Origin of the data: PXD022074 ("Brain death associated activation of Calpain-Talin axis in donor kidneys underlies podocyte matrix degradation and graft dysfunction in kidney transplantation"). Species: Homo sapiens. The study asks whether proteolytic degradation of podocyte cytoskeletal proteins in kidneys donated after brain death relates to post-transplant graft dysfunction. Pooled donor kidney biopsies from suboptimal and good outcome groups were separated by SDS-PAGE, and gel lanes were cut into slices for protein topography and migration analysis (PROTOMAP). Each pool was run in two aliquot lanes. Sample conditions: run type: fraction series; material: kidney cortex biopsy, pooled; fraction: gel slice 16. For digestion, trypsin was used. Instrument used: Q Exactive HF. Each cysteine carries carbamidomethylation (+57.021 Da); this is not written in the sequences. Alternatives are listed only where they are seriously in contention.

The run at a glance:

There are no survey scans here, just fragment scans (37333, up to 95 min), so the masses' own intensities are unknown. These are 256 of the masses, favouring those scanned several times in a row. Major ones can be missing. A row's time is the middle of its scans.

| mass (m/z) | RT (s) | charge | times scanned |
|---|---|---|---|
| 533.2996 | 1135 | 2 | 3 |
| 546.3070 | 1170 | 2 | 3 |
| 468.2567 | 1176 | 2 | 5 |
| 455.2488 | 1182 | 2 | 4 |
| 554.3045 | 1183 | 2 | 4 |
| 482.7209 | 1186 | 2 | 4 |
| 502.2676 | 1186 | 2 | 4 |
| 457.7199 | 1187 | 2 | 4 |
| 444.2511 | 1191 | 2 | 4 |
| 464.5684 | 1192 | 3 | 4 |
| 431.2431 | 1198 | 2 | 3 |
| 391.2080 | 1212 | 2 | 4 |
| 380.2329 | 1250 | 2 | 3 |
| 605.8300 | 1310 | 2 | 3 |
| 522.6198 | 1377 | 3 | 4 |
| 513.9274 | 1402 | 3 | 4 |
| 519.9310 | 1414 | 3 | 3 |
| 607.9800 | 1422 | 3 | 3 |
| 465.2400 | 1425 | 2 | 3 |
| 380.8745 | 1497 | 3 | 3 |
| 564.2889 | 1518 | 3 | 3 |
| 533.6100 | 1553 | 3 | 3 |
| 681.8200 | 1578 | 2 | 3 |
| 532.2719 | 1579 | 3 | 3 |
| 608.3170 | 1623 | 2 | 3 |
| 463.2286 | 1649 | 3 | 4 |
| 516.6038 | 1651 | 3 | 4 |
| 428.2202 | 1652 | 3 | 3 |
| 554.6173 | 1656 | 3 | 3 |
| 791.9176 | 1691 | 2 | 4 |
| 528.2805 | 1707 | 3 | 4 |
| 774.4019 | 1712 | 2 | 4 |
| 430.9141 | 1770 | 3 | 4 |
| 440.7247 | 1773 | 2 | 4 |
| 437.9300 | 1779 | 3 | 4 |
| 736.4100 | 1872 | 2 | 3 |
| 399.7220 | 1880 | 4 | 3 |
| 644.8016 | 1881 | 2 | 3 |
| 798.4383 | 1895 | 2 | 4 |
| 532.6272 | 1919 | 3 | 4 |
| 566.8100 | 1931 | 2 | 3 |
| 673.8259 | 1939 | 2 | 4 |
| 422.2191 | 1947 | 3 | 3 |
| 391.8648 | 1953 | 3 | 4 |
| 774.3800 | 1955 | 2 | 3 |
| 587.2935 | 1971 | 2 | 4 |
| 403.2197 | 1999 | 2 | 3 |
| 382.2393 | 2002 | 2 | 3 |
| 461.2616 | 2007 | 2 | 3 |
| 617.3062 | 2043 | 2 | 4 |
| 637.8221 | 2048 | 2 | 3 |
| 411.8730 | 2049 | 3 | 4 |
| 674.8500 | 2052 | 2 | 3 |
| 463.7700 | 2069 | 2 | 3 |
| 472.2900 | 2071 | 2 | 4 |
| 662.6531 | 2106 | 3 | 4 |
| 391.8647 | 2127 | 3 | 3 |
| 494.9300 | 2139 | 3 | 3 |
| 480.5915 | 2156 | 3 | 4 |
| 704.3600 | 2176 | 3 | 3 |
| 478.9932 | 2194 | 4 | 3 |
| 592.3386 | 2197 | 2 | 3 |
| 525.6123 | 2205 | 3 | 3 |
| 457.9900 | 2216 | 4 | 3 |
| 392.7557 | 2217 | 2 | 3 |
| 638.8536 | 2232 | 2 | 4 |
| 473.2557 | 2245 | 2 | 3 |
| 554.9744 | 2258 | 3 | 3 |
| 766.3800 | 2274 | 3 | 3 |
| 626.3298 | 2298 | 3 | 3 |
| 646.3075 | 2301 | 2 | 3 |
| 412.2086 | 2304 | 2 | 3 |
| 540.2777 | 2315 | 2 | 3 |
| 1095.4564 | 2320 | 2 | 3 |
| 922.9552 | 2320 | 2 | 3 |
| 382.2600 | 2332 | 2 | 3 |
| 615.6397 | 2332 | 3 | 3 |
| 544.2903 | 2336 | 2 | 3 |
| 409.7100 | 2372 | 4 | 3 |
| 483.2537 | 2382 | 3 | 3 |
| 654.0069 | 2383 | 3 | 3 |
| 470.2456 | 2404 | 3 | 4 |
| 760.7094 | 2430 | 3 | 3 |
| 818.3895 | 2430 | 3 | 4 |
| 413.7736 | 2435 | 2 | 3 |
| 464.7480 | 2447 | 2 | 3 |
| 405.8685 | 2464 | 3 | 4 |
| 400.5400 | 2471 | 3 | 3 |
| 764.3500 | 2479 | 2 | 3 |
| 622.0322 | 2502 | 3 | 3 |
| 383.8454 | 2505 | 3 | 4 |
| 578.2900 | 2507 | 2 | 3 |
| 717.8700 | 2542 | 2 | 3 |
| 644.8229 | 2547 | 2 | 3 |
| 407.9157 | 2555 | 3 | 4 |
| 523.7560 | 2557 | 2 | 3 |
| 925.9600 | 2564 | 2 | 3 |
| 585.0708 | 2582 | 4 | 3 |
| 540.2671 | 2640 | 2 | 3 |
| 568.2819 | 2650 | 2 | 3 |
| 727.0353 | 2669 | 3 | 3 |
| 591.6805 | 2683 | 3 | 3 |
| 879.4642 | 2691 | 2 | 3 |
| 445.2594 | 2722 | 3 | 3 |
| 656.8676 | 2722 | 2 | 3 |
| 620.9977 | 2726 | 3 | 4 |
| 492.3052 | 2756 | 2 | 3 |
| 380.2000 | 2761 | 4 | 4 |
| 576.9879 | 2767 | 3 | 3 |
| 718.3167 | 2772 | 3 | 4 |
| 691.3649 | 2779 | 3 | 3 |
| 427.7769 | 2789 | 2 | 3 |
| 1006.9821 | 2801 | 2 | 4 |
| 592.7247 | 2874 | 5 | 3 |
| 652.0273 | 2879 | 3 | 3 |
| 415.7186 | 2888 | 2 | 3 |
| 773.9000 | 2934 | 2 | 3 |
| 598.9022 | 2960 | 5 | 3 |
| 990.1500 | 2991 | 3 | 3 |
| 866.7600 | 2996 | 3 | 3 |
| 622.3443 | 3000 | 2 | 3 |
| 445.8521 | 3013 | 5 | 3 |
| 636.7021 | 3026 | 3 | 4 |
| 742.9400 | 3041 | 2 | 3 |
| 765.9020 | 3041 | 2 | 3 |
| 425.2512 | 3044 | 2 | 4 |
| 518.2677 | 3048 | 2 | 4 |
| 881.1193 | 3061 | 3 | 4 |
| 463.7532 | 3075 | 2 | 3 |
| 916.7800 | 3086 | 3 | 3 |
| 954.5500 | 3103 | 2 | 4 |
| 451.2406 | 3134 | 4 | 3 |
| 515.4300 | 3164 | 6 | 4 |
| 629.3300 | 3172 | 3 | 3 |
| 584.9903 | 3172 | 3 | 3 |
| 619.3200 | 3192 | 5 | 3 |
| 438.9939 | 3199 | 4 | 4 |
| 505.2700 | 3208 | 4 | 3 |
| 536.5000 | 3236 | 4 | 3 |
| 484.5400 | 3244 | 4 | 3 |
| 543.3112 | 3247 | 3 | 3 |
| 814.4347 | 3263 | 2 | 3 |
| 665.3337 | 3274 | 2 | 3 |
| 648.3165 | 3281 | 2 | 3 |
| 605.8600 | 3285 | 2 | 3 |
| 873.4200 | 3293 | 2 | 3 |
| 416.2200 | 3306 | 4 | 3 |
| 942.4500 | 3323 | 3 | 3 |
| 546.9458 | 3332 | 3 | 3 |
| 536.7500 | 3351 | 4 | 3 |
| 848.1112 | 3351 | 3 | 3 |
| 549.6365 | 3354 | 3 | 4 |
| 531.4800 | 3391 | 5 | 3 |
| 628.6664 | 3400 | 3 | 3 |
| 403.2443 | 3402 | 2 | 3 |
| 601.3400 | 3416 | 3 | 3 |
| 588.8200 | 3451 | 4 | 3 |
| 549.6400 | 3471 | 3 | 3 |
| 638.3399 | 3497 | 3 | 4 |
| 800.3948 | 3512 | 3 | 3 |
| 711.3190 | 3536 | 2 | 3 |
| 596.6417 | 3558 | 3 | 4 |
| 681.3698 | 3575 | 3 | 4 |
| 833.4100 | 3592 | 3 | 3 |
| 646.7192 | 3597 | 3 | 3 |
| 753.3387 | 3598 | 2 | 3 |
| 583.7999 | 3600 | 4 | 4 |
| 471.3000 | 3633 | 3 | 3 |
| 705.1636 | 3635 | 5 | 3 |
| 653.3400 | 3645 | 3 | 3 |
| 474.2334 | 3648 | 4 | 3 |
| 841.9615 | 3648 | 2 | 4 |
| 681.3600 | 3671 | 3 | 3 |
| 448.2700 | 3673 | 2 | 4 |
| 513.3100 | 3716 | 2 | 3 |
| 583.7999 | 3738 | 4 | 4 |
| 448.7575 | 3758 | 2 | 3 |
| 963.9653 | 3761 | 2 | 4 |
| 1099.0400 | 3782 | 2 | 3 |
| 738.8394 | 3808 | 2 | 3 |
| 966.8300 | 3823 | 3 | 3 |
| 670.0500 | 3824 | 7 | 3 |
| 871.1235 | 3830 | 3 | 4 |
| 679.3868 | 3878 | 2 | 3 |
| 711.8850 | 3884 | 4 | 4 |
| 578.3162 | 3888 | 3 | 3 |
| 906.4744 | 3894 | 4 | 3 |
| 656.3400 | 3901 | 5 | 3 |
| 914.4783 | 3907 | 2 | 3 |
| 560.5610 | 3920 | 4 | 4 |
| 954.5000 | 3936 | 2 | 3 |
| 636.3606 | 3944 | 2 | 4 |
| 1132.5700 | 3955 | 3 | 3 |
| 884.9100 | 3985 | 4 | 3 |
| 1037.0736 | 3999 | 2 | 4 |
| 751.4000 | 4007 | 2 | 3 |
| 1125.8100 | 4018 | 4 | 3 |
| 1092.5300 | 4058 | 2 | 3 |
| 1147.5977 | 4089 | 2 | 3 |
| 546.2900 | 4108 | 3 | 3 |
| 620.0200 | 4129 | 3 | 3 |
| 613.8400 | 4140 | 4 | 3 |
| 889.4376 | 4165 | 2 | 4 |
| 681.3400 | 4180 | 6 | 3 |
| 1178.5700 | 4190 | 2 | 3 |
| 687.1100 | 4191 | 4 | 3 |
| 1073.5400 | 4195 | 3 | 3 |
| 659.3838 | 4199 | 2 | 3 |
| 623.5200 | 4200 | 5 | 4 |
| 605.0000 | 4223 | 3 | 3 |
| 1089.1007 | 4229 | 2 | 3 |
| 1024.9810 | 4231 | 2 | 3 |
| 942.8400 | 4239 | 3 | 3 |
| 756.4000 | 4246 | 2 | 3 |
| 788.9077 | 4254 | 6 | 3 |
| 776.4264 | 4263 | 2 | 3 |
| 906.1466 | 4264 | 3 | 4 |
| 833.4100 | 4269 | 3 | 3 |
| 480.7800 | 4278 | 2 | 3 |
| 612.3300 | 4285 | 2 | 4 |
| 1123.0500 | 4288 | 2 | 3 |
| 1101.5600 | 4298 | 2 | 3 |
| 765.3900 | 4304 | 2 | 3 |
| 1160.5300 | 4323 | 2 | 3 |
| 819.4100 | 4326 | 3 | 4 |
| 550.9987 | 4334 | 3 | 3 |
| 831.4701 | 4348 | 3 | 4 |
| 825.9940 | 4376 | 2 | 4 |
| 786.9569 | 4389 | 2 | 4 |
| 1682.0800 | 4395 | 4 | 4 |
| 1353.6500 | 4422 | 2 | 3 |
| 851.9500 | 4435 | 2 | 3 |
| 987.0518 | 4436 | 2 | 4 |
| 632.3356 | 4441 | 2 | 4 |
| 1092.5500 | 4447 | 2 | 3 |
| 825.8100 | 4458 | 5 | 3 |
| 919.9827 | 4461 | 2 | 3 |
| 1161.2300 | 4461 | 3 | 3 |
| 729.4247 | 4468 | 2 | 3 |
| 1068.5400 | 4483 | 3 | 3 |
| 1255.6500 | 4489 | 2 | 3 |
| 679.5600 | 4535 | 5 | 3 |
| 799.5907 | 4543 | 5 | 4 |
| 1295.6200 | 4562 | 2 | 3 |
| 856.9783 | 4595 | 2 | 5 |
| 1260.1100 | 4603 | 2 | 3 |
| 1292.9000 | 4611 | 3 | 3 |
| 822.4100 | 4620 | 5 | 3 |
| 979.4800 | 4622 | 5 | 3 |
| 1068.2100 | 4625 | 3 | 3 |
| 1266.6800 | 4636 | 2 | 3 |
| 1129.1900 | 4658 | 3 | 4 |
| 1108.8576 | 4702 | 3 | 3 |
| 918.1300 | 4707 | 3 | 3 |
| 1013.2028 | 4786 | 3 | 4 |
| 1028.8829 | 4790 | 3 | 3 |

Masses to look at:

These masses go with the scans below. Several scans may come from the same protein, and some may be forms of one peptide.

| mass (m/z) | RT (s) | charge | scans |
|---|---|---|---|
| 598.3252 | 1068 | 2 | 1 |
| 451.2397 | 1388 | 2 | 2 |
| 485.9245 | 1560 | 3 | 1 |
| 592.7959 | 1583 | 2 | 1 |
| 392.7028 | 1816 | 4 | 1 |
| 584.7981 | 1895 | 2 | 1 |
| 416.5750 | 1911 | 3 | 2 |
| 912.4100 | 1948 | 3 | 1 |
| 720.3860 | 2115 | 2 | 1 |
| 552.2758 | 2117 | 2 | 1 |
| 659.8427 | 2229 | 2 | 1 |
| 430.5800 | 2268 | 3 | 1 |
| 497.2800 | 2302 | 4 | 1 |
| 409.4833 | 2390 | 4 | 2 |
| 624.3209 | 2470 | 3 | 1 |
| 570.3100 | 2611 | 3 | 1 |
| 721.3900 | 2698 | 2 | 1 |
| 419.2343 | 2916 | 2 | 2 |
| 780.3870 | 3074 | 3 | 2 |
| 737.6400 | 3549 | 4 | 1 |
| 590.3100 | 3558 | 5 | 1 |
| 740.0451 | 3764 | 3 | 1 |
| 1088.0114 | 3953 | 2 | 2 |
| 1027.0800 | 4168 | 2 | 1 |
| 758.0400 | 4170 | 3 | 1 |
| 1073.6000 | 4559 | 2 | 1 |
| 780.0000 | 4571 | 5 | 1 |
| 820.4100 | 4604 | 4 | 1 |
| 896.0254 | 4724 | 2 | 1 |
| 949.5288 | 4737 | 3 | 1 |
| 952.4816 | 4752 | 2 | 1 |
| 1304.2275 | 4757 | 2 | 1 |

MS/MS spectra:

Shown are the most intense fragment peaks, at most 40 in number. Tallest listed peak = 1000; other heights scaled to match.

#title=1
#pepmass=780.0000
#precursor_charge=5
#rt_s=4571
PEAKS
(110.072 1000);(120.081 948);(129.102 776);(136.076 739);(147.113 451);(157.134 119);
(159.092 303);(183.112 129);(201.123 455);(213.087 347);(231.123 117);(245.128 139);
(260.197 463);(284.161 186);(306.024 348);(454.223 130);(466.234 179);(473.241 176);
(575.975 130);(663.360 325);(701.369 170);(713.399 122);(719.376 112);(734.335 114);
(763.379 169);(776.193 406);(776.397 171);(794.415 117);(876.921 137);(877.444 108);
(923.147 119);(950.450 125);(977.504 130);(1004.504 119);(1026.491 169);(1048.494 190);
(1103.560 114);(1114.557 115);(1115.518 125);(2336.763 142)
Peak annotations: y1+ +K = 147.113, y2+ +L = 260.197, y10+ = 977.504, y11+ +H = 1114.557, y19++ = 1026.491, y21+++ +HV = 763.379, y1-H2O+ = 129.102, b4-H2O+ = 454.223, b6-H2O+ = 719.376, b8-H2O++ = 466.234, b12-H2O++ = 663.360, b13-NH3++ = 713.399, b14-H2O++ = 794.415, a2+ = 201.123, internal PD = 213.087, imm(H) = 110.072, imm(F) = 120.081, imm(Y) = 136.076, imm(W) = 159.092
Leading candidate: EVKDKHPDLPLAVYHVSGEFAM[Oxidation]LWHGAQAGAFDLK selected as M+3
Conf.: possible
Not ruled out: EVKDKHPDLPLAVYHVSGEFAMLW[Oxidation]HGAQAGAFDLK selected as M+3, unlikely

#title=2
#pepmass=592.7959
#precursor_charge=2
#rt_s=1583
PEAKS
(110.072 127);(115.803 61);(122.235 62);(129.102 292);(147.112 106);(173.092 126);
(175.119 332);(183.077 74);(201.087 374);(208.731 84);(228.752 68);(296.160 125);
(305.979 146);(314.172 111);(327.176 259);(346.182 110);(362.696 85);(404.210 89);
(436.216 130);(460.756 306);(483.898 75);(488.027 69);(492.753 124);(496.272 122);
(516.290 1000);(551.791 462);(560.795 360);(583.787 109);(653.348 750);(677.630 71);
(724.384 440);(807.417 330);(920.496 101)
Peak annotations: y1+ +R = 175.119, y3+ +GN = 346.182, y5+ +GL = 516.290, y6+ +H = 653.348, y6++ = 327.176, y7+ +A = 724.384, y7++ = 362.696, y8++ +M[Oxidation] = 436.216, y9++ +L = 492.753, b2+ +EA = 201.087, b3+ +L = 314.172, y8-CH4SO+ = 807.417, y9-CH4SO++ = 460.756, b2-H2O+ = 183.077, b3-H2O+ = 296.160, a2+ = 173.092, parent-CH4SO++ = 560.795, parent-H2O++ = 583.787, imm(H) = 110.072
Leading candidate: EALM[Oxidation]AHGLGNR
Conf.: confident

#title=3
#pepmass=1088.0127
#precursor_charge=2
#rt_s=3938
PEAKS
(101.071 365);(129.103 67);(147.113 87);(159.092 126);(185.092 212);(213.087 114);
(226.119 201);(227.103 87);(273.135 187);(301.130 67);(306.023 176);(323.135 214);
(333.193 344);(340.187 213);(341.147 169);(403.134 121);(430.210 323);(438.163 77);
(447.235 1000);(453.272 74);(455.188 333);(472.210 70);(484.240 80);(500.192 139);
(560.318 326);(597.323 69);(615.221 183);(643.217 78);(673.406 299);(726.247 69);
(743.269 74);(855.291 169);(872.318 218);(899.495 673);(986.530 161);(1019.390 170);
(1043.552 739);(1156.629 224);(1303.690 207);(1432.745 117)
Peak annotations: y1+ +K = 147.113, y2+ +W = 333.193, y3+ +N = 447.235, y4+ +I = 560.318, y5+ +L = 673.406, y7+ +PE = 899.495, y8+ +S = 986.530, y9+ +G = 1043.552, y10+ +L = 1156.629, y11+ +F = 1303.690, y12+ +E = 1432.745, b2+ +DP = 213.087, b3+ +Q = 341.147, b4+ +N = 455.188, b5+ +C = 615.221, b6+ +Q = 743.269, b7+ +E = 872.318, b8+ +F = 1019.390, y1-H2O+ = 129.103, y3-NH3+ = 430.210, b3-H2O+ = 323.135, b4-NH3+ = 438.163, b6-NH3+ = 726.247, b7-NH3+ = 855.291, a2+ = 185.092, internal PQ = 226.119, internal PE = 227.103, internal NW-CO = 273.135, internal NW = 301.130, internal PEL = 340.187, internal PELI = 453.272, internal PQNC = 500.192, imm(Q) = 101.071, imm(W) = 159.092
Leading candidate: DPQNCQEFLGSPELINWK
Conf.: confident

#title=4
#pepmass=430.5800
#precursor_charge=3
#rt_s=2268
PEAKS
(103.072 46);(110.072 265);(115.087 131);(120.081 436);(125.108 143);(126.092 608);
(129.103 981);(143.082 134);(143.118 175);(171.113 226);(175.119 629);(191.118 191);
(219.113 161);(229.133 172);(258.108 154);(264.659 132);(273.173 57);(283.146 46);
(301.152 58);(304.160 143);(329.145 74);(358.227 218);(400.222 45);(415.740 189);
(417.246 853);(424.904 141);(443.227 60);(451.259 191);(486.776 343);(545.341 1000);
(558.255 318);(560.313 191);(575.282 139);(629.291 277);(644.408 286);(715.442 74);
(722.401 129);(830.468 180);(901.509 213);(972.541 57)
Peak annotations: y1+ +R = 175.119, y2+ +E = 304.160, y3+ +L = 417.246, y4+ +K = 545.341, y4++ = 273.173, y5+ +V = 644.408, y6+ +A = 715.442, y6++ = 358.227, y7+ +D = 830.468, y7++ = 415.740, y8+ +A = 901.509, y8++ = 451.259, y9+ +A = 972.541, y9++ = 486.776, y10++ +F = 560.313, b1+ +[Acetyl]-K = 171.113, b5+ = 575.282, y3-NH3+ = 400.222, y4-NH3++ = 264.659, b2-NH3+ = 301.152, b4-NH3+ = 443.227, b5-NH3+ = 558.255, b6-NH3+ = 629.291, a1+ = 143.118, parent-NH3+++ = 424.904, internal AA-CO = 115.087, internal AA = 143.082, internal FA-CO = 191.118, internal FA = 219.113, internal AAD = 258.108, internal AADA = 329.145, imm(F) = 120.081
Leading candidate: [Acetyl]-KFAADAVKLER
Conf.: probable

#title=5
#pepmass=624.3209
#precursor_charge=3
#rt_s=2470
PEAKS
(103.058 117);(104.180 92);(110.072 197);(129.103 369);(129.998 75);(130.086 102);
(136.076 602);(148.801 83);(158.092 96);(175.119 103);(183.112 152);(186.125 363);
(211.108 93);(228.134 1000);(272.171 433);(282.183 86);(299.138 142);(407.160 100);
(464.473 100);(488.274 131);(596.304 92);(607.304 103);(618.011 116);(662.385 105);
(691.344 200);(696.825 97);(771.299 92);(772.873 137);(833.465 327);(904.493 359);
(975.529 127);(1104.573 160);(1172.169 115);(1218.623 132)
Peak annotations: y1+ +R = 175.119, y2+ +P = 272.171, y3++ +V = 186.125, y7+ = 833.465, y8+ +A = 904.493, y9+ +A = 975.529, y9++ = 488.274, y10+ +E = 1104.573, y11+ +N = 1218.623, y12++ +Y = 691.344, y13++ +Y = 772.873, b2+ +IN = 228.134, y1-NH3+ = 158.092, b2-NH3+ = 211.108, imm(Y) = 136.076
Leading candidate: INVYYNEAAGNKYVPR
Conf.: confident

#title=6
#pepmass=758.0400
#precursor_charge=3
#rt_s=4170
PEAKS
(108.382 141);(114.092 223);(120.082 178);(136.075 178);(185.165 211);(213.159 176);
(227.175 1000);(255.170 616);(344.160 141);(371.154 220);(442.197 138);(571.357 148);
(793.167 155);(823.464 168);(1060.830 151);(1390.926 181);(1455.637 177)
Peak annotations: b2+ +LL = 227.175, imm(Y) = 136.075
Leading candidate: LLDSSPCAESGDALYYRVVR selected as M+1
Conf.: possible

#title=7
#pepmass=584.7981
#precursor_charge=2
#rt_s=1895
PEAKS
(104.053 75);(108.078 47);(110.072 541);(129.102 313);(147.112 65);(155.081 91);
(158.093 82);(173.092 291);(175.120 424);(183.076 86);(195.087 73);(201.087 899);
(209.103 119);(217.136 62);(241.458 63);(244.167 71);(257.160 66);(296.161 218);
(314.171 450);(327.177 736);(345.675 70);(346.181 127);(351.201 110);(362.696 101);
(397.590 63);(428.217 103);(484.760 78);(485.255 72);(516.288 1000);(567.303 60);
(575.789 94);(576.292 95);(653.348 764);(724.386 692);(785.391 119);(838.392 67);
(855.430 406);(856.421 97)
Compared with scan 2, the neutral mass is about 16.00 Da lighter. Shared peaks include scan 2's b3+, y1+, y3+, y5+, y6+, y6++, y7+ and y7++. Moved by the same mass, divided by the ion's charge: that scan's y8++ to 428.217, y9++ to 484.760.
Peak annotations: y1+ +R = 175.120, y3+ +GN = 346.181, y5+ +GL = 516.288, y6+ +H = 653.348, y6++ = 327.177, y7+ +A = 724.386, y7++ = 362.696, y8+ +M = 855.430, y8++ = 428.217, y9++ +L = 484.760, b2+ +EA = 201.087, b3+ +L = 314.171, y1-NH3+ = 158.093, y8-NH3+ = 838.392, b2-H2O+ = 183.076, b3-H2O+ = 296.161, a2+ = 173.092, parent-H2O++ = 575.789, parent-NH3++ = 576.292, internal HG = 195.087, internal AH = 209.103, imm(M) = 104.053, imm(H) = 110.072
Leading candidate: EALMAHGLGNR
Conf.: confident

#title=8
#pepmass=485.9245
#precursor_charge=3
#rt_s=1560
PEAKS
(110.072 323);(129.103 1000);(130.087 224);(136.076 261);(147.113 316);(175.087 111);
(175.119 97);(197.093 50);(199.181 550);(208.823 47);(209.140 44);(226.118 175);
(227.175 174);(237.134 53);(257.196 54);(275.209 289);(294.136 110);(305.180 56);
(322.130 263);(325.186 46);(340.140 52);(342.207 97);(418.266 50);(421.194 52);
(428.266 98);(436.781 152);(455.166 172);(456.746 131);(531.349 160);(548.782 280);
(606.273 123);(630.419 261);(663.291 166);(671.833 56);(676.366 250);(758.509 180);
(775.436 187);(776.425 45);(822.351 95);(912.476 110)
Peak annotations: y1+ +K = 147.113, y2+ +K = 275.209, y6+ = 676.366, y7+ +V = 775.436, y8+ +H = 912.476, y8++ = 456.746, y11++ +LDW[Oxidation] = 671.833, b2+ +IL = 227.175, b3+ +D = 342.207, y1-H2O+ = 129.103, y1-NH3+ = 130.087, y2-H2O+ = 257.196, y9-H2O++ = 548.782, a2+ = 199.181, internal HV-CO = 209.140, internal HV = 237.134, internal W[Oxidation]H = 340.140, internal DW[Oxidation]H = 455.166, imm(H) = 110.072
Leading candidate: ILDW[Oxidation]HVANTDKK
Conf.: probable

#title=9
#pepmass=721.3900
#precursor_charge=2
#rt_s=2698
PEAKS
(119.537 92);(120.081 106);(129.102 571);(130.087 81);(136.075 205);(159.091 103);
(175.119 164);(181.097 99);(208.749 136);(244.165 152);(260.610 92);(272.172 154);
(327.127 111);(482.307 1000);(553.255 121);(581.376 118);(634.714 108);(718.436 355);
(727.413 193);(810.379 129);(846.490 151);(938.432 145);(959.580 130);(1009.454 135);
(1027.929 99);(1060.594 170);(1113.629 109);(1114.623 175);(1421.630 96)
Peak annotations: y1+ +R = 175.119, y2+ +P = 272.172, y4+ +PI = 482.307, y5+ +V = 581.376, y6+ +H = 718.436, y7+ +Q = 846.490, y8+ +L = 959.580, imm(Y) = 136.075
Leading candidate: MSYTLQHVPIPR
Conf.: probable

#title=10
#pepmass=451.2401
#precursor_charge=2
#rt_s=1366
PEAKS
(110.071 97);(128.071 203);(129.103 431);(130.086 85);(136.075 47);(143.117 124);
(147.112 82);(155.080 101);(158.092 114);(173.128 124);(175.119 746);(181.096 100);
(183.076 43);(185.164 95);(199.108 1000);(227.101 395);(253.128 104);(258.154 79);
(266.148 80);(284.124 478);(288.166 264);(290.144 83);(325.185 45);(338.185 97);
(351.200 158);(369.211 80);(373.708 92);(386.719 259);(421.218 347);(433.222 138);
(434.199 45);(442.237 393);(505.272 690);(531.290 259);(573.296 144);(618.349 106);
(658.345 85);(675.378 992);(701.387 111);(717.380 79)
Peak annotations: y1+ +R = 175.119, y2+ +D = 290.144, y4+ +SK = 505.272, y5+ +I = 618.349, y6+ +G = 675.378, y7++ +A = 373.708, b2+ +[Delta:H(2)C(2)]-EA = 227.101, b3+ +G = 284.124, y1-NH3+ = 158.092, y6-NH3+ = 658.345, a1+ = 128.071, a2+ = 199.108, parent-H2O++ = 442.237
Leading candidate: [Delta:H(2)C(2)]-EAGISKDR
Conf.: likely

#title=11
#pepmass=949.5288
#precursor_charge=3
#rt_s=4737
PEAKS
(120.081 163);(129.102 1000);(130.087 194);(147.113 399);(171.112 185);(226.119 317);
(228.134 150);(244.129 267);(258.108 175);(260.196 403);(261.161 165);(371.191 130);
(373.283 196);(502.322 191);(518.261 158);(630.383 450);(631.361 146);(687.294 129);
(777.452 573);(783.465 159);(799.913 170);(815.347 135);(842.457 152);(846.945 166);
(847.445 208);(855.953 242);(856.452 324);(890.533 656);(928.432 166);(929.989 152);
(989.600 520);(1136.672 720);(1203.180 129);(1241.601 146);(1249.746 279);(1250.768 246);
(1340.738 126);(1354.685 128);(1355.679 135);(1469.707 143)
Peak annotations: y1+ +K = 147.113, y2+ +L = 260.196, y3+ +I = 373.283, y4+ +E = 502.322, y6+ +GA = 630.383, y7+ +F = 777.452, y8+ +L = 890.533, y9+ +V = 989.600, y10+ +F = 1136.672, y11+ +L = 1249.746, b2+ +LG = 171.112, b3+ +G = 228.134, b7+ = 687.294, b8+ +Q = 815.347, b9+ +I = 928.432, b12+ +KNA = 1241.601, b13+ +I = 1354.685, b14+ +D = 1469.707, b16++ +KL = 855.953, y1-H2O+ = 129.102, y1-NH3+ = 130.087, b16-H2O++ = 846.945, b16-NH3++ = 847.445, internal DK = 244.129, internal QE = 258.108, internal LF = 261.161, internal GAEI = 371.191, imm(F) = 120.081, b16++ M+1 = 856.452, b13+ M+1 = 1355.679
Leading candidate: LGGSQEDQIKNAIDKLFVLFGAEILK
Conf.: confident

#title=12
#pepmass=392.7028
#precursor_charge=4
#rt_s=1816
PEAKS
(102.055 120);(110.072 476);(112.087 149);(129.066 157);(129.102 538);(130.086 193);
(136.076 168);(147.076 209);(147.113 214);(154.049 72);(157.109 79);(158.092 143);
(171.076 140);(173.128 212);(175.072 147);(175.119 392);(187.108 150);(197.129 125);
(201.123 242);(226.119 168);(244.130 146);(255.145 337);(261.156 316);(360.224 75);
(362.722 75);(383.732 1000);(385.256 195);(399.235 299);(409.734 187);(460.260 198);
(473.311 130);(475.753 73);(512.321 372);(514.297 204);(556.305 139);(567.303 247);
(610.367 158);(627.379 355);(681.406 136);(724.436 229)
Peak annotations: y1+ +K = 147.113, y2+ +N = 261.156, y3+ +V = 360.224, y4+ +L = 473.311, y5+ +H = 610.367, y6+ +A = 681.406, y7++ +H = 409.734, y8++ +T = 460.260, y10++ +DV = 567.303, b2+ +LS = 201.123, y1-H2O+ = 129.102, y1-NH3+ = 130.086, y2-NH3+ = 244.130, a2+ = 173.128, imm(H) = 110.072
Leading candidate: LSSM[Oxidation]DVTHAHLVNK
Conf.: confident

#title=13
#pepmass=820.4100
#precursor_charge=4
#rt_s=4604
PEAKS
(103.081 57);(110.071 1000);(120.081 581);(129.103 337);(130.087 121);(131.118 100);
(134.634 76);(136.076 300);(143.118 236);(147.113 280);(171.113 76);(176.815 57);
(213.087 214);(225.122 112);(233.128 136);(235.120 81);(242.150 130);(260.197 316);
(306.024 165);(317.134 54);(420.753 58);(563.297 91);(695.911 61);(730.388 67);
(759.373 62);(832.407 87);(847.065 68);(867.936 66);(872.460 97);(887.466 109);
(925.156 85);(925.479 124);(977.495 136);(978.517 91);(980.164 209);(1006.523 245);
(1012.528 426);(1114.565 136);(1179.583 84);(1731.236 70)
Peak annotations: y1+ +K = 147.113, y2+ +L = 260.197, y10+ = 977.495, y11+ +H = 1114.565, b2+ +HP = 235.120, b21++ = 1179.583, y1-H2O+ = 129.103, y1-NH3+ = 130.087, b10-H2O++ = 563.297, internal AV-CO = 143.118, internal AV = 171.113, internal PD = 213.087, imm(H) = 110.071, imm(F) = 120.081, imm(Y) = 136.076
Leading candidate: HPDLPLAVYHVSGEFAMLWHGAQAGAFDLK selected as M+1
Conf.: possible

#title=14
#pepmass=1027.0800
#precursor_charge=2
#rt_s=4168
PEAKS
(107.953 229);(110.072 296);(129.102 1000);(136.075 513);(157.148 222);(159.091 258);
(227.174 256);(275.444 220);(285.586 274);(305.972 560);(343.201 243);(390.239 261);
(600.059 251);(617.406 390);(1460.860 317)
Peak annotations: y5+ = 617.406, y13+ = 1460.860, b2+ +IL = 227.174, b3+ +Y = 390.239, y1-H2O+ = 129.102, imm(Y) = 136.075
Leading candidate: ILYMAAETAKELTPFLLK selected as M+1
Conf.: possible

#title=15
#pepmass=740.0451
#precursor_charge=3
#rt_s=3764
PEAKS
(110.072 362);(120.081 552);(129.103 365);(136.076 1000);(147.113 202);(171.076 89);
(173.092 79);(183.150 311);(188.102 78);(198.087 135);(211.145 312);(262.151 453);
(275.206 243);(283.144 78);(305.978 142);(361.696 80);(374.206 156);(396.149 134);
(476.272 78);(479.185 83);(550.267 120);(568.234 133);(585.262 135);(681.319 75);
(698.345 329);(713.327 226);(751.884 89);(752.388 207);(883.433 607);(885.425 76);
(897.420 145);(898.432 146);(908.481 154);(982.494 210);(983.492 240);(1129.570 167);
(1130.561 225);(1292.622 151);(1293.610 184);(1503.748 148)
Peak annotations: y1+ +K = 147.113, y2+ +K = 275.206, y4+ +CD = 550.267, y5+ +Y = 713.327, y7+ +GL = 883.433, y8+ +V = 982.494, y9+ +F = 1129.570, y10+ +Y = 1292.622, y12++ +PL = 751.884, y1-H2O+ = 129.103, b2-H2O+ = 198.087, b7-H2O+ = 585.262, b8-H2O+ = 698.345, b10-H2O+ = 908.481, a2+ = 188.102, internal TA = 173.092, internal LP-CO = 183.150, internal LP = 211.145, internal PLY = 374.206, imm(F) = 120.081, imm(Y) = 136.076, y8+ M+1 = 983.492
Leading candidate: QSGGTTALPLYFVGLYCDKK
Conf.: probable

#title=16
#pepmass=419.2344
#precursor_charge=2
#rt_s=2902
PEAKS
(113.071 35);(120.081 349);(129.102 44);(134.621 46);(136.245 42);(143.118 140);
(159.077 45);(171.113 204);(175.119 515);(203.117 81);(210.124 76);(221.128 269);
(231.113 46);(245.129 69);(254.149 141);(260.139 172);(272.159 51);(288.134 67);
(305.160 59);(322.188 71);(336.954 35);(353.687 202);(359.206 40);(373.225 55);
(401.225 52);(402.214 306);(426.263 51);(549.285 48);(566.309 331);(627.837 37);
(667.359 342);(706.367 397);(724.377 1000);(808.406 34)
Peak annotations: y1+ +R = 175.119, y2+ +F = 322.188, y4+ +FP = 566.309, y5+ +T = 667.359, y6+ +G = 724.377, b2+ +LG = 171.113, b3+ +T = 272.159, y2-NH3+ = 305.160, y3-NH3+ = 402.214, y4-NH3+ = 549.285, y6-H2O+ = 706.367, y6-H2O++ = 353.687, b3-H2O+ = 254.149, a2+ = 143.118, internal GT = 159.077, internal FP = 245.129, imm(F) = 120.081
Leading candidate: LGTFPFR
Conf.: confident

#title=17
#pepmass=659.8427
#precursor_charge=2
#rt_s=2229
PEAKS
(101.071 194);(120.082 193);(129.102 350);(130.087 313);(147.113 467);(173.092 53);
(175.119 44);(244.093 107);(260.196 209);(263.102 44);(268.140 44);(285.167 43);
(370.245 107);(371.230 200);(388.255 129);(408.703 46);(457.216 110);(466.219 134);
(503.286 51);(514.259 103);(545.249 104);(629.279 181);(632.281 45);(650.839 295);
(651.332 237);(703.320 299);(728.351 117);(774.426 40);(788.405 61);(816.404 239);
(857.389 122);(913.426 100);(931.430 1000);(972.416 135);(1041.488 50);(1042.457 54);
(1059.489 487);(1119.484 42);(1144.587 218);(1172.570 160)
Peak annotations: y1+ +K = 147.113, y2+ +L = 260.196, y3+ +Q = 388.255, y4+ +D = 503.286, b2+ +QR = 285.167, b4+ +ME = 545.249, b5+ +S = 632.281, b6+ +A = 703.320, b7+ +L = 816.404, b7++ = 408.703, b8+ +D = 931.430, b8++ = 466.219, b9+ +Q = 1059.489, b10+ +L = 1172.570, y1-H2O+ = 129.102, y1-NH3+ = 130.087, y3-H2O+ = 370.245, y3-NH3+ = 371.230, b2-NH3+ = 268.140, b8-H2O+ = 913.426, b8-H2O++ = 457.216, b9-H2O+ = 1041.488, b9-NH3+ = 1042.457, a1+ = 101.071, a7+ = 788.405, parent-H2O++ = 650.839, parent-NH3++ = 651.332, internal DQ = 244.093
Leading candidate: QRMESALDQLK
Conf.: confident
Probable second peptide in the scan: EAFDEVDMAHR [z=2] - y1+ = 175.119, y4+ = 514.259, y5+ = 629.279, y6+ = 728.351, y7+ = 857.389, y8+ = 972.416, y9+ = 1119.484

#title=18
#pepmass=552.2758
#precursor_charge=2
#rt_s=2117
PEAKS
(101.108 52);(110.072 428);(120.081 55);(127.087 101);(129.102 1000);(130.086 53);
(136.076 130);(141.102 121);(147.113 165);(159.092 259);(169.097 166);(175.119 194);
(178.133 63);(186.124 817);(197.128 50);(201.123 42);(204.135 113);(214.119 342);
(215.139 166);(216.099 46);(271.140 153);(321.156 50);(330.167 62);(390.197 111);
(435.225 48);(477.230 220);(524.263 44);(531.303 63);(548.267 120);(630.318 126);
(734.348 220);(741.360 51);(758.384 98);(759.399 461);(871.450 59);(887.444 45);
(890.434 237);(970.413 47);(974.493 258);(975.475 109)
Peak annotations: y1+ +K = 147.113, y2+ +G = 204.135, y4+ +GE = 390.197, y5+ +S = 477.230, y6+ +A = 548.267, y7+ +W = 734.348, y9+ +GV = 890.434, b2+ +NV = 214.119, b3+ +G = 271.140, y1-H2O+ = 129.102, y1-NH3+ = 130.086, a2+ = 186.124, internal ASG = 216.099, imm(K) = 101.108, imm(W) = 159.092
Leading candidate: NVGVWASGEGK
Conf.: confident

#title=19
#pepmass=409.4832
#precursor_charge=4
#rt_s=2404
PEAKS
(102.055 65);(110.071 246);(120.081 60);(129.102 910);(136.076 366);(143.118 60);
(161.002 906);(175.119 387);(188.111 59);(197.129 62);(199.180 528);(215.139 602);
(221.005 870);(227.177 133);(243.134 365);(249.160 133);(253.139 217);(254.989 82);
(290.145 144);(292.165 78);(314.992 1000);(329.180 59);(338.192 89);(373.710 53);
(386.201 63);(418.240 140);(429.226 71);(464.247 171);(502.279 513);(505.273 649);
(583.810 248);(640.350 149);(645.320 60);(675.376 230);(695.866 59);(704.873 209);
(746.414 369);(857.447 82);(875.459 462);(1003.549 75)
Peak annotations: y1+ +R = 175.119, y2+ +D = 290.145, y3+ +K = 418.240, y4+ +S = 505.273, y4++ = 253.139, y6+ +GI = 675.376, y6++ = 338.192, y7+ +A = 746.414, y7++ = 373.710, y8+ +E = 875.459, y9+ +K = 1003.549, y9++ = 502.279, y10++ +Y = 583.810, y11++ +L = 640.350, y12++ +E = 704.873, b2+ +LI = 227.177, y8-H2O+ = 857.447, y8-H2O++ = 429.226, y12-H2O++ = 695.866, a2+ = 199.180, internal IE-CO = 215.139, internal IE = 243.134, internal YK = 292.165, internal KEA = 329.180, internal KEAG = 386.201, imm(E) = 102.055, imm(Y) = 136.076
Leading candidate: LIELYKEAGISKDR
Conf.: confident

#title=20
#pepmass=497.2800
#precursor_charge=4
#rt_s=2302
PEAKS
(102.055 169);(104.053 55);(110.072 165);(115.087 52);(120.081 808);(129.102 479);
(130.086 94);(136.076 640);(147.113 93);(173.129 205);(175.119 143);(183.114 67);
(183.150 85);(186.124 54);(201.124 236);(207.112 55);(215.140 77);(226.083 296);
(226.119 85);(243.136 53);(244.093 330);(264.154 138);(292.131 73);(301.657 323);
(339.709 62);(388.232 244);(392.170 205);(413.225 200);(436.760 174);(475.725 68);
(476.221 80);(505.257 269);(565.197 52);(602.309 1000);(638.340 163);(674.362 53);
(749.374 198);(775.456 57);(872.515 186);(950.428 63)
Peak annotations: y1+ +R = 175.119, y6++ = 339.709, y7+ +P = 775.456, y7++ = 388.232, y8+ +P = 872.515, y8++ = 436.760, b4+ = 413.225, b6+ +PQ = 638.340, internal GAY = 292.131, imm(H) = 110.072, imm(Y) = 136.076
Leading candidate: ARANPQLGAYAPPPHVIGR selected as M+1
Conf.: probable

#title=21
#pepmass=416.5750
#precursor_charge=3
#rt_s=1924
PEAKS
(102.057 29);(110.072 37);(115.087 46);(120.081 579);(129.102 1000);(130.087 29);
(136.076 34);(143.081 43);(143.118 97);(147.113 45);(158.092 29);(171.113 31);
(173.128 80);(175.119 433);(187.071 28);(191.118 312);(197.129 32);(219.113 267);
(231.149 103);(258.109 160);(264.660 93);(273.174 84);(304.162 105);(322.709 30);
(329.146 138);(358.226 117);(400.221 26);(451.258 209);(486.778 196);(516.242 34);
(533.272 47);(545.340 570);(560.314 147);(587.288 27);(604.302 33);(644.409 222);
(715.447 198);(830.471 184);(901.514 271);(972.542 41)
Relative to scan 4, the neutral mass is about 42.01 Da lighter. The peaks in common include that scan's y6+, y6++, y7+, y8+, y8++, y9+, y9++ and y10++. Shifted by that mass: that scan's b5+ to 533.272.
Peak annotations: y1+ +R = 175.119, y2+ +E = 304.162, y4+ +KL = 545.340, y4++ = 273.174, y5+ +V = 644.409, y5++ = 322.709, y6+ +A = 715.447, y6++ = 358.226, y7+ +D = 830.471, y8+ +A = 901.514, y8++ = 451.258, y9+ +A = 972.542, y9++ = 486.778, y10++ +F = 560.314, b5+ = 533.272, y1-NH3+ = 158.092, y3-NH3+ = 400.221, y4-NH3++ = 264.660, b5-NH3+ = 516.242, b6-NH3+ = 587.288, internal AA-CO = 115.087, internal AA = 143.081, internal AV-CO = 143.118, internal AV = 171.113, internal AD = 187.071, internal FA-CO = 191.118, internal FA = 219.113, internal AAD = 258.109, internal AADA = 329.146, imm(F) = 120.081
Leading candidate: KFAADAVKLER
Conf.: confident

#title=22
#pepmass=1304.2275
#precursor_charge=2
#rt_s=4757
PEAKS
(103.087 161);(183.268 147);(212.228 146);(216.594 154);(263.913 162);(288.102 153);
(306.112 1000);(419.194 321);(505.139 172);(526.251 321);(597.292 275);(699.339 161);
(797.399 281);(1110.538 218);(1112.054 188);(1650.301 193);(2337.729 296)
Peak annotations: y4+ = 526.251, y5+ +A = 597.292, y7+ +SL = 797.399, b3+ +GTM[Oxidation] = 306.112, b4+ +I = 419.194, b3-H2O+ = 288.102, b8-H2O+ = 699.339
Leading candidate: GTM[Oxidation]IVGAATGGILLLLDVVSLAYESK
Conf.: possible

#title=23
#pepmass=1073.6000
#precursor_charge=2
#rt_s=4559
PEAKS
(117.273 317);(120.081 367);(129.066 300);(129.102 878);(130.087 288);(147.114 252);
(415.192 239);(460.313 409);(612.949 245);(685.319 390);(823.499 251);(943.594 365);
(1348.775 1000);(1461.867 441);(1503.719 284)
Peak annotations: y1+ +K = 147.114, y4+ +SLL = 460.313, y8+ = 943.594, y11+ +EYL = 1348.775, y12+ +I = 1461.867, b2+ +GA = 129.066, b7+ = 685.319, y1-H2O+ = 129.102, y1-NH3+ = 130.087
Leading candidate: GAEADQIIEYLKQQVSLLK
Conf.: probable

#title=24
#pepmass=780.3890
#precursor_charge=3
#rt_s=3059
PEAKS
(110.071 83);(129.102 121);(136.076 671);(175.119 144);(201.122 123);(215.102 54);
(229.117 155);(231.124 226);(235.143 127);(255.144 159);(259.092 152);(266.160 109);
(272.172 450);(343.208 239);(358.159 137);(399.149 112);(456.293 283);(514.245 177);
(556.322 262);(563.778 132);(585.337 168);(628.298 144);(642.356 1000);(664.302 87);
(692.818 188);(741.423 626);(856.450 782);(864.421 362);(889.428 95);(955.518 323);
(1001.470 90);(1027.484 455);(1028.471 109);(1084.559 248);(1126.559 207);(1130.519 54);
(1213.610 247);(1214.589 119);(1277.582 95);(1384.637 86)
Peak annotations: y1+ +R = 175.119, y2+ +P = 272.172, y3+ +A = 343.208, y4+ +I = 456.293, y5+ +E = 585.337, y6+ +G = 642.356, y7+ +V = 741.423, y8+ +D = 856.450, y9+ +V = 955.518, y10+ +E = 1084.559, y11+ +E = 1213.610, b2+ +KH = 266.160, b6+ = 664.302, b8+ +SL = 864.421, b9+ +Y = 1027.484, b9++ = 514.245, b10+ +V = 1126.559, b10++ = 563.778, b11++ +E = 628.298, b12+ +E = 1384.637, b12++ = 692.818, y2-NH3+ = 255.144, internal SL = 201.122, internal VD = 215.102, internal VE = 229.117, internal EE = 259.092, internal VEE = 358.159, internal PDAD = 399.149, imm(H) = 110.071, imm(Y) = 136.076
Leading candidate: KHPDADSLYVEEVDVGEIAPR
Conf.: confident

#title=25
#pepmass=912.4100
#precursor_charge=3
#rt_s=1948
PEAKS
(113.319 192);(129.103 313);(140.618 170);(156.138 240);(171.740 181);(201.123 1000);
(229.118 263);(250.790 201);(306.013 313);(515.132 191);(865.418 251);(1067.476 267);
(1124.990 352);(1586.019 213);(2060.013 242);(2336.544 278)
Peak annotations: y15++ = 865.418, y19++ = 1067.476, y20++ +D = 1124.990, b2+ +DI = 229.118, y1-H2O+ = 129.103, a2+ = 201.123
Leading candidate: DIQEDSGMEPRNEEEGNSEEIKAK selected as M+1
Conf.: possible

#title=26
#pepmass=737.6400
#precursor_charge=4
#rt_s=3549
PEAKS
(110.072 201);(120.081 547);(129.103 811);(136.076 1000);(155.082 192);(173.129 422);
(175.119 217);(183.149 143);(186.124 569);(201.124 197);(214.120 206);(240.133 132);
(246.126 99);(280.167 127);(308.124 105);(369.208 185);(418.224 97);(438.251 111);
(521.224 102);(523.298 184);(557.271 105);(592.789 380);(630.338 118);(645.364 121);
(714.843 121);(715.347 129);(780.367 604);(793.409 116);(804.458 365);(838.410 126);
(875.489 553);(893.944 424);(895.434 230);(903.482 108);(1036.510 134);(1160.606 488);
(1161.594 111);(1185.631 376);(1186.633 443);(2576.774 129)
Peak annotations: y1+ +R = 175.119, y7+ = 875.489, y7++ = 438.251, y10+ +PGM = 1160.606, b5+ = 557.271, b11++ = 592.789, b13++ +ML = 714.843, b14++ +M = 780.367, b16++ +VK = 893.944, b19++ +PGM = 1036.510, y21-H2O++ = 1186.633, internal PG = 155.082, imm(Y) = 136.076, b13++ M+1 = 715.347
Leading candidate: AVDRDVREGADMLMVKPGMPYLDIVR selected as M+1
Conf.: probable

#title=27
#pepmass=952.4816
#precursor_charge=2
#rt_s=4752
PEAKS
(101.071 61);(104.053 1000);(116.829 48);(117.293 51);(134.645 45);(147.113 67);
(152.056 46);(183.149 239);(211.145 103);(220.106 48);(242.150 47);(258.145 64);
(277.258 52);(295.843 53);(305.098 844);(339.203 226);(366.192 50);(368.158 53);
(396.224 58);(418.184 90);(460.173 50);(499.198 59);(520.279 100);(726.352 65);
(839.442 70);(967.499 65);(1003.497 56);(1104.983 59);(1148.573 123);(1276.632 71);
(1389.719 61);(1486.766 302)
Peak annotations: y1+ +K = 147.113, y4+ +MLE = 520.279, y10+ = 1148.573, y11+ +Q = 1276.632, y12+ +L = 1389.719, y13+ +P = 1486.766, b2+ +[Acetyl]-MM = 305.098, b3+ +L = 418.184, y2-H2O+ = 258.145, y8-NH3+ = 1003.497, internal LP-CO = 183.149, internal LP = 211.145, internal LQ = 242.150, internal PLQ = 339.203, internal PLQG = 396.224, imm(Q) = 101.071, imm(M) = 104.053
Leading candidate: [Acetyl]-MMLPLQGAQMLQMLEK
Conf.: probable

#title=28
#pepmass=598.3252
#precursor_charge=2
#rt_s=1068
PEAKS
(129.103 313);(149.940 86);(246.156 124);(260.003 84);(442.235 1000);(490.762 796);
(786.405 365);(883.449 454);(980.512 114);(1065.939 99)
Peak annotations: y2+ +AR = 246.156, y7+ = 786.405, y8+ +P = 883.449, y8++ = 442.235, y9+ +P = 980.512, y9++ = 490.762
Leading candidate: KSPPPAKDEAR
Conf.: probable

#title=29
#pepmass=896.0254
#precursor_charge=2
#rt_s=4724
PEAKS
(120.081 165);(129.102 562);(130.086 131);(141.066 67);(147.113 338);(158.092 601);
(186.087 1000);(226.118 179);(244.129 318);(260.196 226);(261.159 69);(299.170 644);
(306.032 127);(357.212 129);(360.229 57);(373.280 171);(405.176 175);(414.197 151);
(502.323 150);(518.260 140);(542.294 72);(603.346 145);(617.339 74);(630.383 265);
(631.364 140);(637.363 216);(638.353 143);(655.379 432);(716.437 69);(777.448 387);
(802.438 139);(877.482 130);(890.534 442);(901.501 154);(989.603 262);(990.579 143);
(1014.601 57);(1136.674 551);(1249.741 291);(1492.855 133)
Against scan 11, this peptide measures about 1055.53 Da lighter. Recurring here: scan 11's y3+, y4+, y6+, y7+, y8+, y9+, y10+ and y11+.
Peak annotations: y1+ +K = 147.113, y2+ +L = 260.196, y3+ +I = 373.280, y4+ +E = 502.323, y6+ +GA = 630.383, y7+ +F = 777.448, y8+ +L = 890.534, y9+ +V = 989.603, y10+ +F = 1136.674, y11+ +L = 1249.741, y13+ +DK = 1492.855, b2+ +NA = 186.087, b3+ +I = 299.170, b4+ +D = 414.197, b5+ +K = 542.294, b6+ +L = 655.379, b7+ +F = 802.438, b8+ +V = 901.501, b9+ +L = 1014.601, y1-H2O+ = 129.102, y1-NH3+ = 130.086, b6-H2O+ = 637.363, b6-NH3+ = 638.353, a2+ = 158.092, internal DK = 244.129, internal LF = 261.159, internal IDK = 357.212, internal LFV = 360.229, internal FGAE = 405.176, imm(F) = 120.081
Leading candidate: NAIDKLFVLFGAEILK
Conf.: confident

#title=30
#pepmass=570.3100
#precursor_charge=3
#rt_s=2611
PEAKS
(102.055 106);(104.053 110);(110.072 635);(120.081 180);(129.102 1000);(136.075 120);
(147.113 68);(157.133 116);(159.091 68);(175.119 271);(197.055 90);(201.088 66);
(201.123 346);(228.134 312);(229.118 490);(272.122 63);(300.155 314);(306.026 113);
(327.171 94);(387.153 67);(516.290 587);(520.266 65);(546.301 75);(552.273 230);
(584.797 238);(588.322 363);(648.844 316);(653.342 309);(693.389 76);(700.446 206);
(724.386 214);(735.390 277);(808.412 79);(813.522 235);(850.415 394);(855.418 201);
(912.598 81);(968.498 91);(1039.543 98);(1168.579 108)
Against scan 7, this peptide measures about 540.33 Da heavier. Shared peaks include scan 7's y1+, y5+, y6+, y7+ and y8+.
Peak annotations: y1+ +R = 175.119, y5+ = 516.290, y6+ +H = 653.342, y7+ +A = 724.386, y8+ +M = 855.418, y9+ +L = 968.498, y10+ +A = 1039.543, y11+ +E = 1168.579, y11++ = 584.797, y12++ +K = 648.844, b2+ +VE = 229.118, b3+ +A = 300.155, b11-H2O++ = 588.322, a2+ = 201.123, internal EA = 201.088, internal GLG = 228.134, imm(E) = 102.055, imm(M) = 104.053, imm(H) = 110.072
Leading candidate: VEAIKEALMAHGLGNR
Conf.: confident

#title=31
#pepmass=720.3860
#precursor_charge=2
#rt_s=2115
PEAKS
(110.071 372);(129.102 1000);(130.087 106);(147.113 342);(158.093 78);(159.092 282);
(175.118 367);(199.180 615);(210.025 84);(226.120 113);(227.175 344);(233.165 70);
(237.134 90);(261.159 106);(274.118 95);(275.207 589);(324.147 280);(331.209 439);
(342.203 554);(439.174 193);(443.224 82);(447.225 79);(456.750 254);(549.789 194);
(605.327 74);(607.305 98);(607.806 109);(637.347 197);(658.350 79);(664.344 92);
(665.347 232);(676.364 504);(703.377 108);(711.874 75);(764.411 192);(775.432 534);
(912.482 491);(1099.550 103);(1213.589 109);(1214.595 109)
Compared with scan 8, this peptide measures about 15.99 Da lighter. Recurring here: scan 8's b2+, b3+, y1+, y2+, y6+, y7+, y8+ and y8++.
Peak annotations: y1+ +K = 147.113, y2+ +K = 275.207, y5+ +NTD = 605.327, y6+ +A = 676.364, y7+ +V = 775.432, y8+ +H = 912.482, y8++ = 456.750, y9++ +W = 549.789, y10+ +D = 1213.589, y10++ = 607.305, b2+ +IL = 227.175, b3+ +D = 342.203, b5+ +WH = 665.347, b6+ +V = 764.411, y1-H2O+ = 129.102, y1-NH3+ = 130.087, y6-H2O+ = 658.350, a2+ = 199.180, a5+ = 637.347, parent-NH3++ = 711.874, internal HV = 237.134, internal WH = 324.147, internal DWH = 439.174, imm(H) = 110.071, imm(W) = 159.092, y10++ M+1 = 607.806, y10+ M+1 = 1214.595
Leading candidate: ILDWHVANTDKK
Conf.: confident

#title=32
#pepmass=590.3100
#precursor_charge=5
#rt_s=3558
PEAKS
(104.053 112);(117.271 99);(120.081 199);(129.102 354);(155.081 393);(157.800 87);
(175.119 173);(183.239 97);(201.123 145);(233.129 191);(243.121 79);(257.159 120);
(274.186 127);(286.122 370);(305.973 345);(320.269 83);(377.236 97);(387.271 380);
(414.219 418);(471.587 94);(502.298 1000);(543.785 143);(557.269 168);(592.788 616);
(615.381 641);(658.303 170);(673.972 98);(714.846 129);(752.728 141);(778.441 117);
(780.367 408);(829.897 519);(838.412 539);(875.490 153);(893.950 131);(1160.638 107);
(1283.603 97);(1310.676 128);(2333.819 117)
Peak annotations: y1+ +R = 175.119, y2+ +V = 274.186, y3+ +I = 387.271, y4+ +D = 502.298, y5+ +L = 615.381, y6+ +Y = 778.441, y7+ +P = 875.490, b5+ = 557.269, b11++ = 592.788, b12++ +M = 658.303, b13++ +L = 714.846, b14++ +M = 780.367, b15++ +V = 829.897, b16++ +K = 893.950, y2-NH3+ = 257.159, internal PG = 155.081, internal PGM = 286.122, internal KPGM = 414.219, imm(M) = 104.053
Leading candidate: AVDRDVREGADMLMVKPGMPYLDIVR selected as M+1
Conf.: confident

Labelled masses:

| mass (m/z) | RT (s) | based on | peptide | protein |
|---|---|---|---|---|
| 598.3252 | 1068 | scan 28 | KSPPPAKDEAR | SIRT2 |
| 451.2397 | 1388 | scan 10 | [Delta:H(2)C(2)]-EAGISKDR (uncertain) | TALDO1, if the peptide is right |
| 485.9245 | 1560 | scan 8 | ILDW[Oxidation]HVANTDKK | TALDO1 |
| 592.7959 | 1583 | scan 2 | EALM[Oxidation]AHGLGNR | ALAD |
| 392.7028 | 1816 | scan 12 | LSSM[Oxidation]DVTHAHLVNK | GLYAT |
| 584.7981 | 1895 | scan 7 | EALMAHGLGNR | ALAD |
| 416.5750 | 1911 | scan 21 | KFAADAVKLER | TALDO1 |
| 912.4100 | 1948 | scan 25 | DIQEDSGMEPRNEEEGNSEEIKAK selected as M+1 (uncertain) | ZMPSTE24, if the peptide is right |
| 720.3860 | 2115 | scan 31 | ILDWHVANTDKK | TALDO1 |
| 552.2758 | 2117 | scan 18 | NVGVWASGEGK | HOGA1 |
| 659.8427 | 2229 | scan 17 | QRMESALDQLK | TALDO1 |
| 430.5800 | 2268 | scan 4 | [Acetyl]-KFAADAVKLER | TALDO1 |
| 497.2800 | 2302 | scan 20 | ARANPQLGAYAPPPHVIGR selected as M+1 | APOL2 |
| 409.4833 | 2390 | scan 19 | LIELYKEAGISKDR | TALDO1 |
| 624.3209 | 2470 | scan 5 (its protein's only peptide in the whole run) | INVYYNEAAGNKYVPR | TUBB2A (rests on one peptide) |
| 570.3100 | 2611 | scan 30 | VEAIKEALMAHGLGNR | ALAD |
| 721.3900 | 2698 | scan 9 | MSYTLQHVPIPR | GLYAT |
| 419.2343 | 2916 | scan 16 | LGTFPFR | HOGA1 |
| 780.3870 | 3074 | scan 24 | KHPDADSLYVEEVDVGEIAPR | AIMP1 |
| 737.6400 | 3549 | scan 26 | AVDRDVREGADMLMVKPGMPYLDIVR selected as M+1 | ALAD |
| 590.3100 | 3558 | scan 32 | AVDRDVREGADMLMVKPGMPYLDIVR selected as M+1 | ALAD |
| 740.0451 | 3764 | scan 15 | QSGGTTALPLYFVGLYCDKK | MRPL44 |
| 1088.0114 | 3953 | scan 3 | DPQNCQEFLGSPELINWK | GLYAT |
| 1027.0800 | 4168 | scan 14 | ILYMAAETAKELTPFLLK selected as M+1 (uncertain) | GLYAT, if the peptide is right |
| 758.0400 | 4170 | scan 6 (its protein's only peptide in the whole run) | LLDSSPCAESGDALYYRVVR selected as M+1 (only a guess) | PEAK3, if the peptide is right (rests on one peptide) |
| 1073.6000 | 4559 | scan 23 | GAEADQIIEYLKQQVSLLK | AIMP1 |
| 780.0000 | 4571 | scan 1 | EVKDKHPDLPLAVYHVSGEFAM[Oxidation]LWHGAQAGAFDLK selected as M+3 (uncertain) | ALAD, if the peptide is right |
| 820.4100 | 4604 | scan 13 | HPDLPLAVYHVSGEFAMLWHGAQAGAFDLK selected as M+1 (uncertain) | ALAD, if the peptide is right |
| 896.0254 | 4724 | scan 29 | NAIDKLFVLFGAEILK | TALDO1 |
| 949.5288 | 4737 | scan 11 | LGGSQEDQIKNAIDKLFVLFGAEILK | TALDO1 |
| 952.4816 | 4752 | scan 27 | [Acetyl]-MMLPLQGAQMLQMLEK | GLYAT |
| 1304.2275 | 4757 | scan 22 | GTM[Oxidation]IVGAATGGILLLLDVVSLAYESK (uncertain) | APOL2, if the peptide is right |

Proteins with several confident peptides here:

- Scans 2, 7, 26, 30 and 32: 3 peptides of Delta-aminolevulinic acid dehydratase (ALAD, P13716). These scans cover residues 175-190 and 237-262 of its 330 residues. Scans 1 and 13 may belong here too.
- Scans 3, 9, 12 and 27: 4 peptides of Glycine N-acyltransferase (GLYAT, Q6IB77). These scans cover residues 1-16, 82-99, 170-183 and 275-286 of its 296 residues. Scan 14 may belong here too.
- Scans 4, 8, 11, 17, 19, 21, 29 and 31: 6 peptides of Transaldolase (TALDO1, P37837). These scans cover residues 9-19, 72-97, 125-138, 193-204 and 314-324 of its 337 residues. Scan 10 may belong here too.
- Scans 16 and 18: 2 peptides of 4-hydroxy-2-oxoglutarate aldolase, mitochondrial (HOGA1, Q86XE5). These scans cover residues 21-31 and 64-70 of its 327 residues.
- Scans 23 and 24: 2 peptides of Aminoacyl tRNA synthase complex-interacting multifunctional protein 1 (AIMP1, Q12904). These scans cover residues 15-33 and 167-187 of its 312 residues.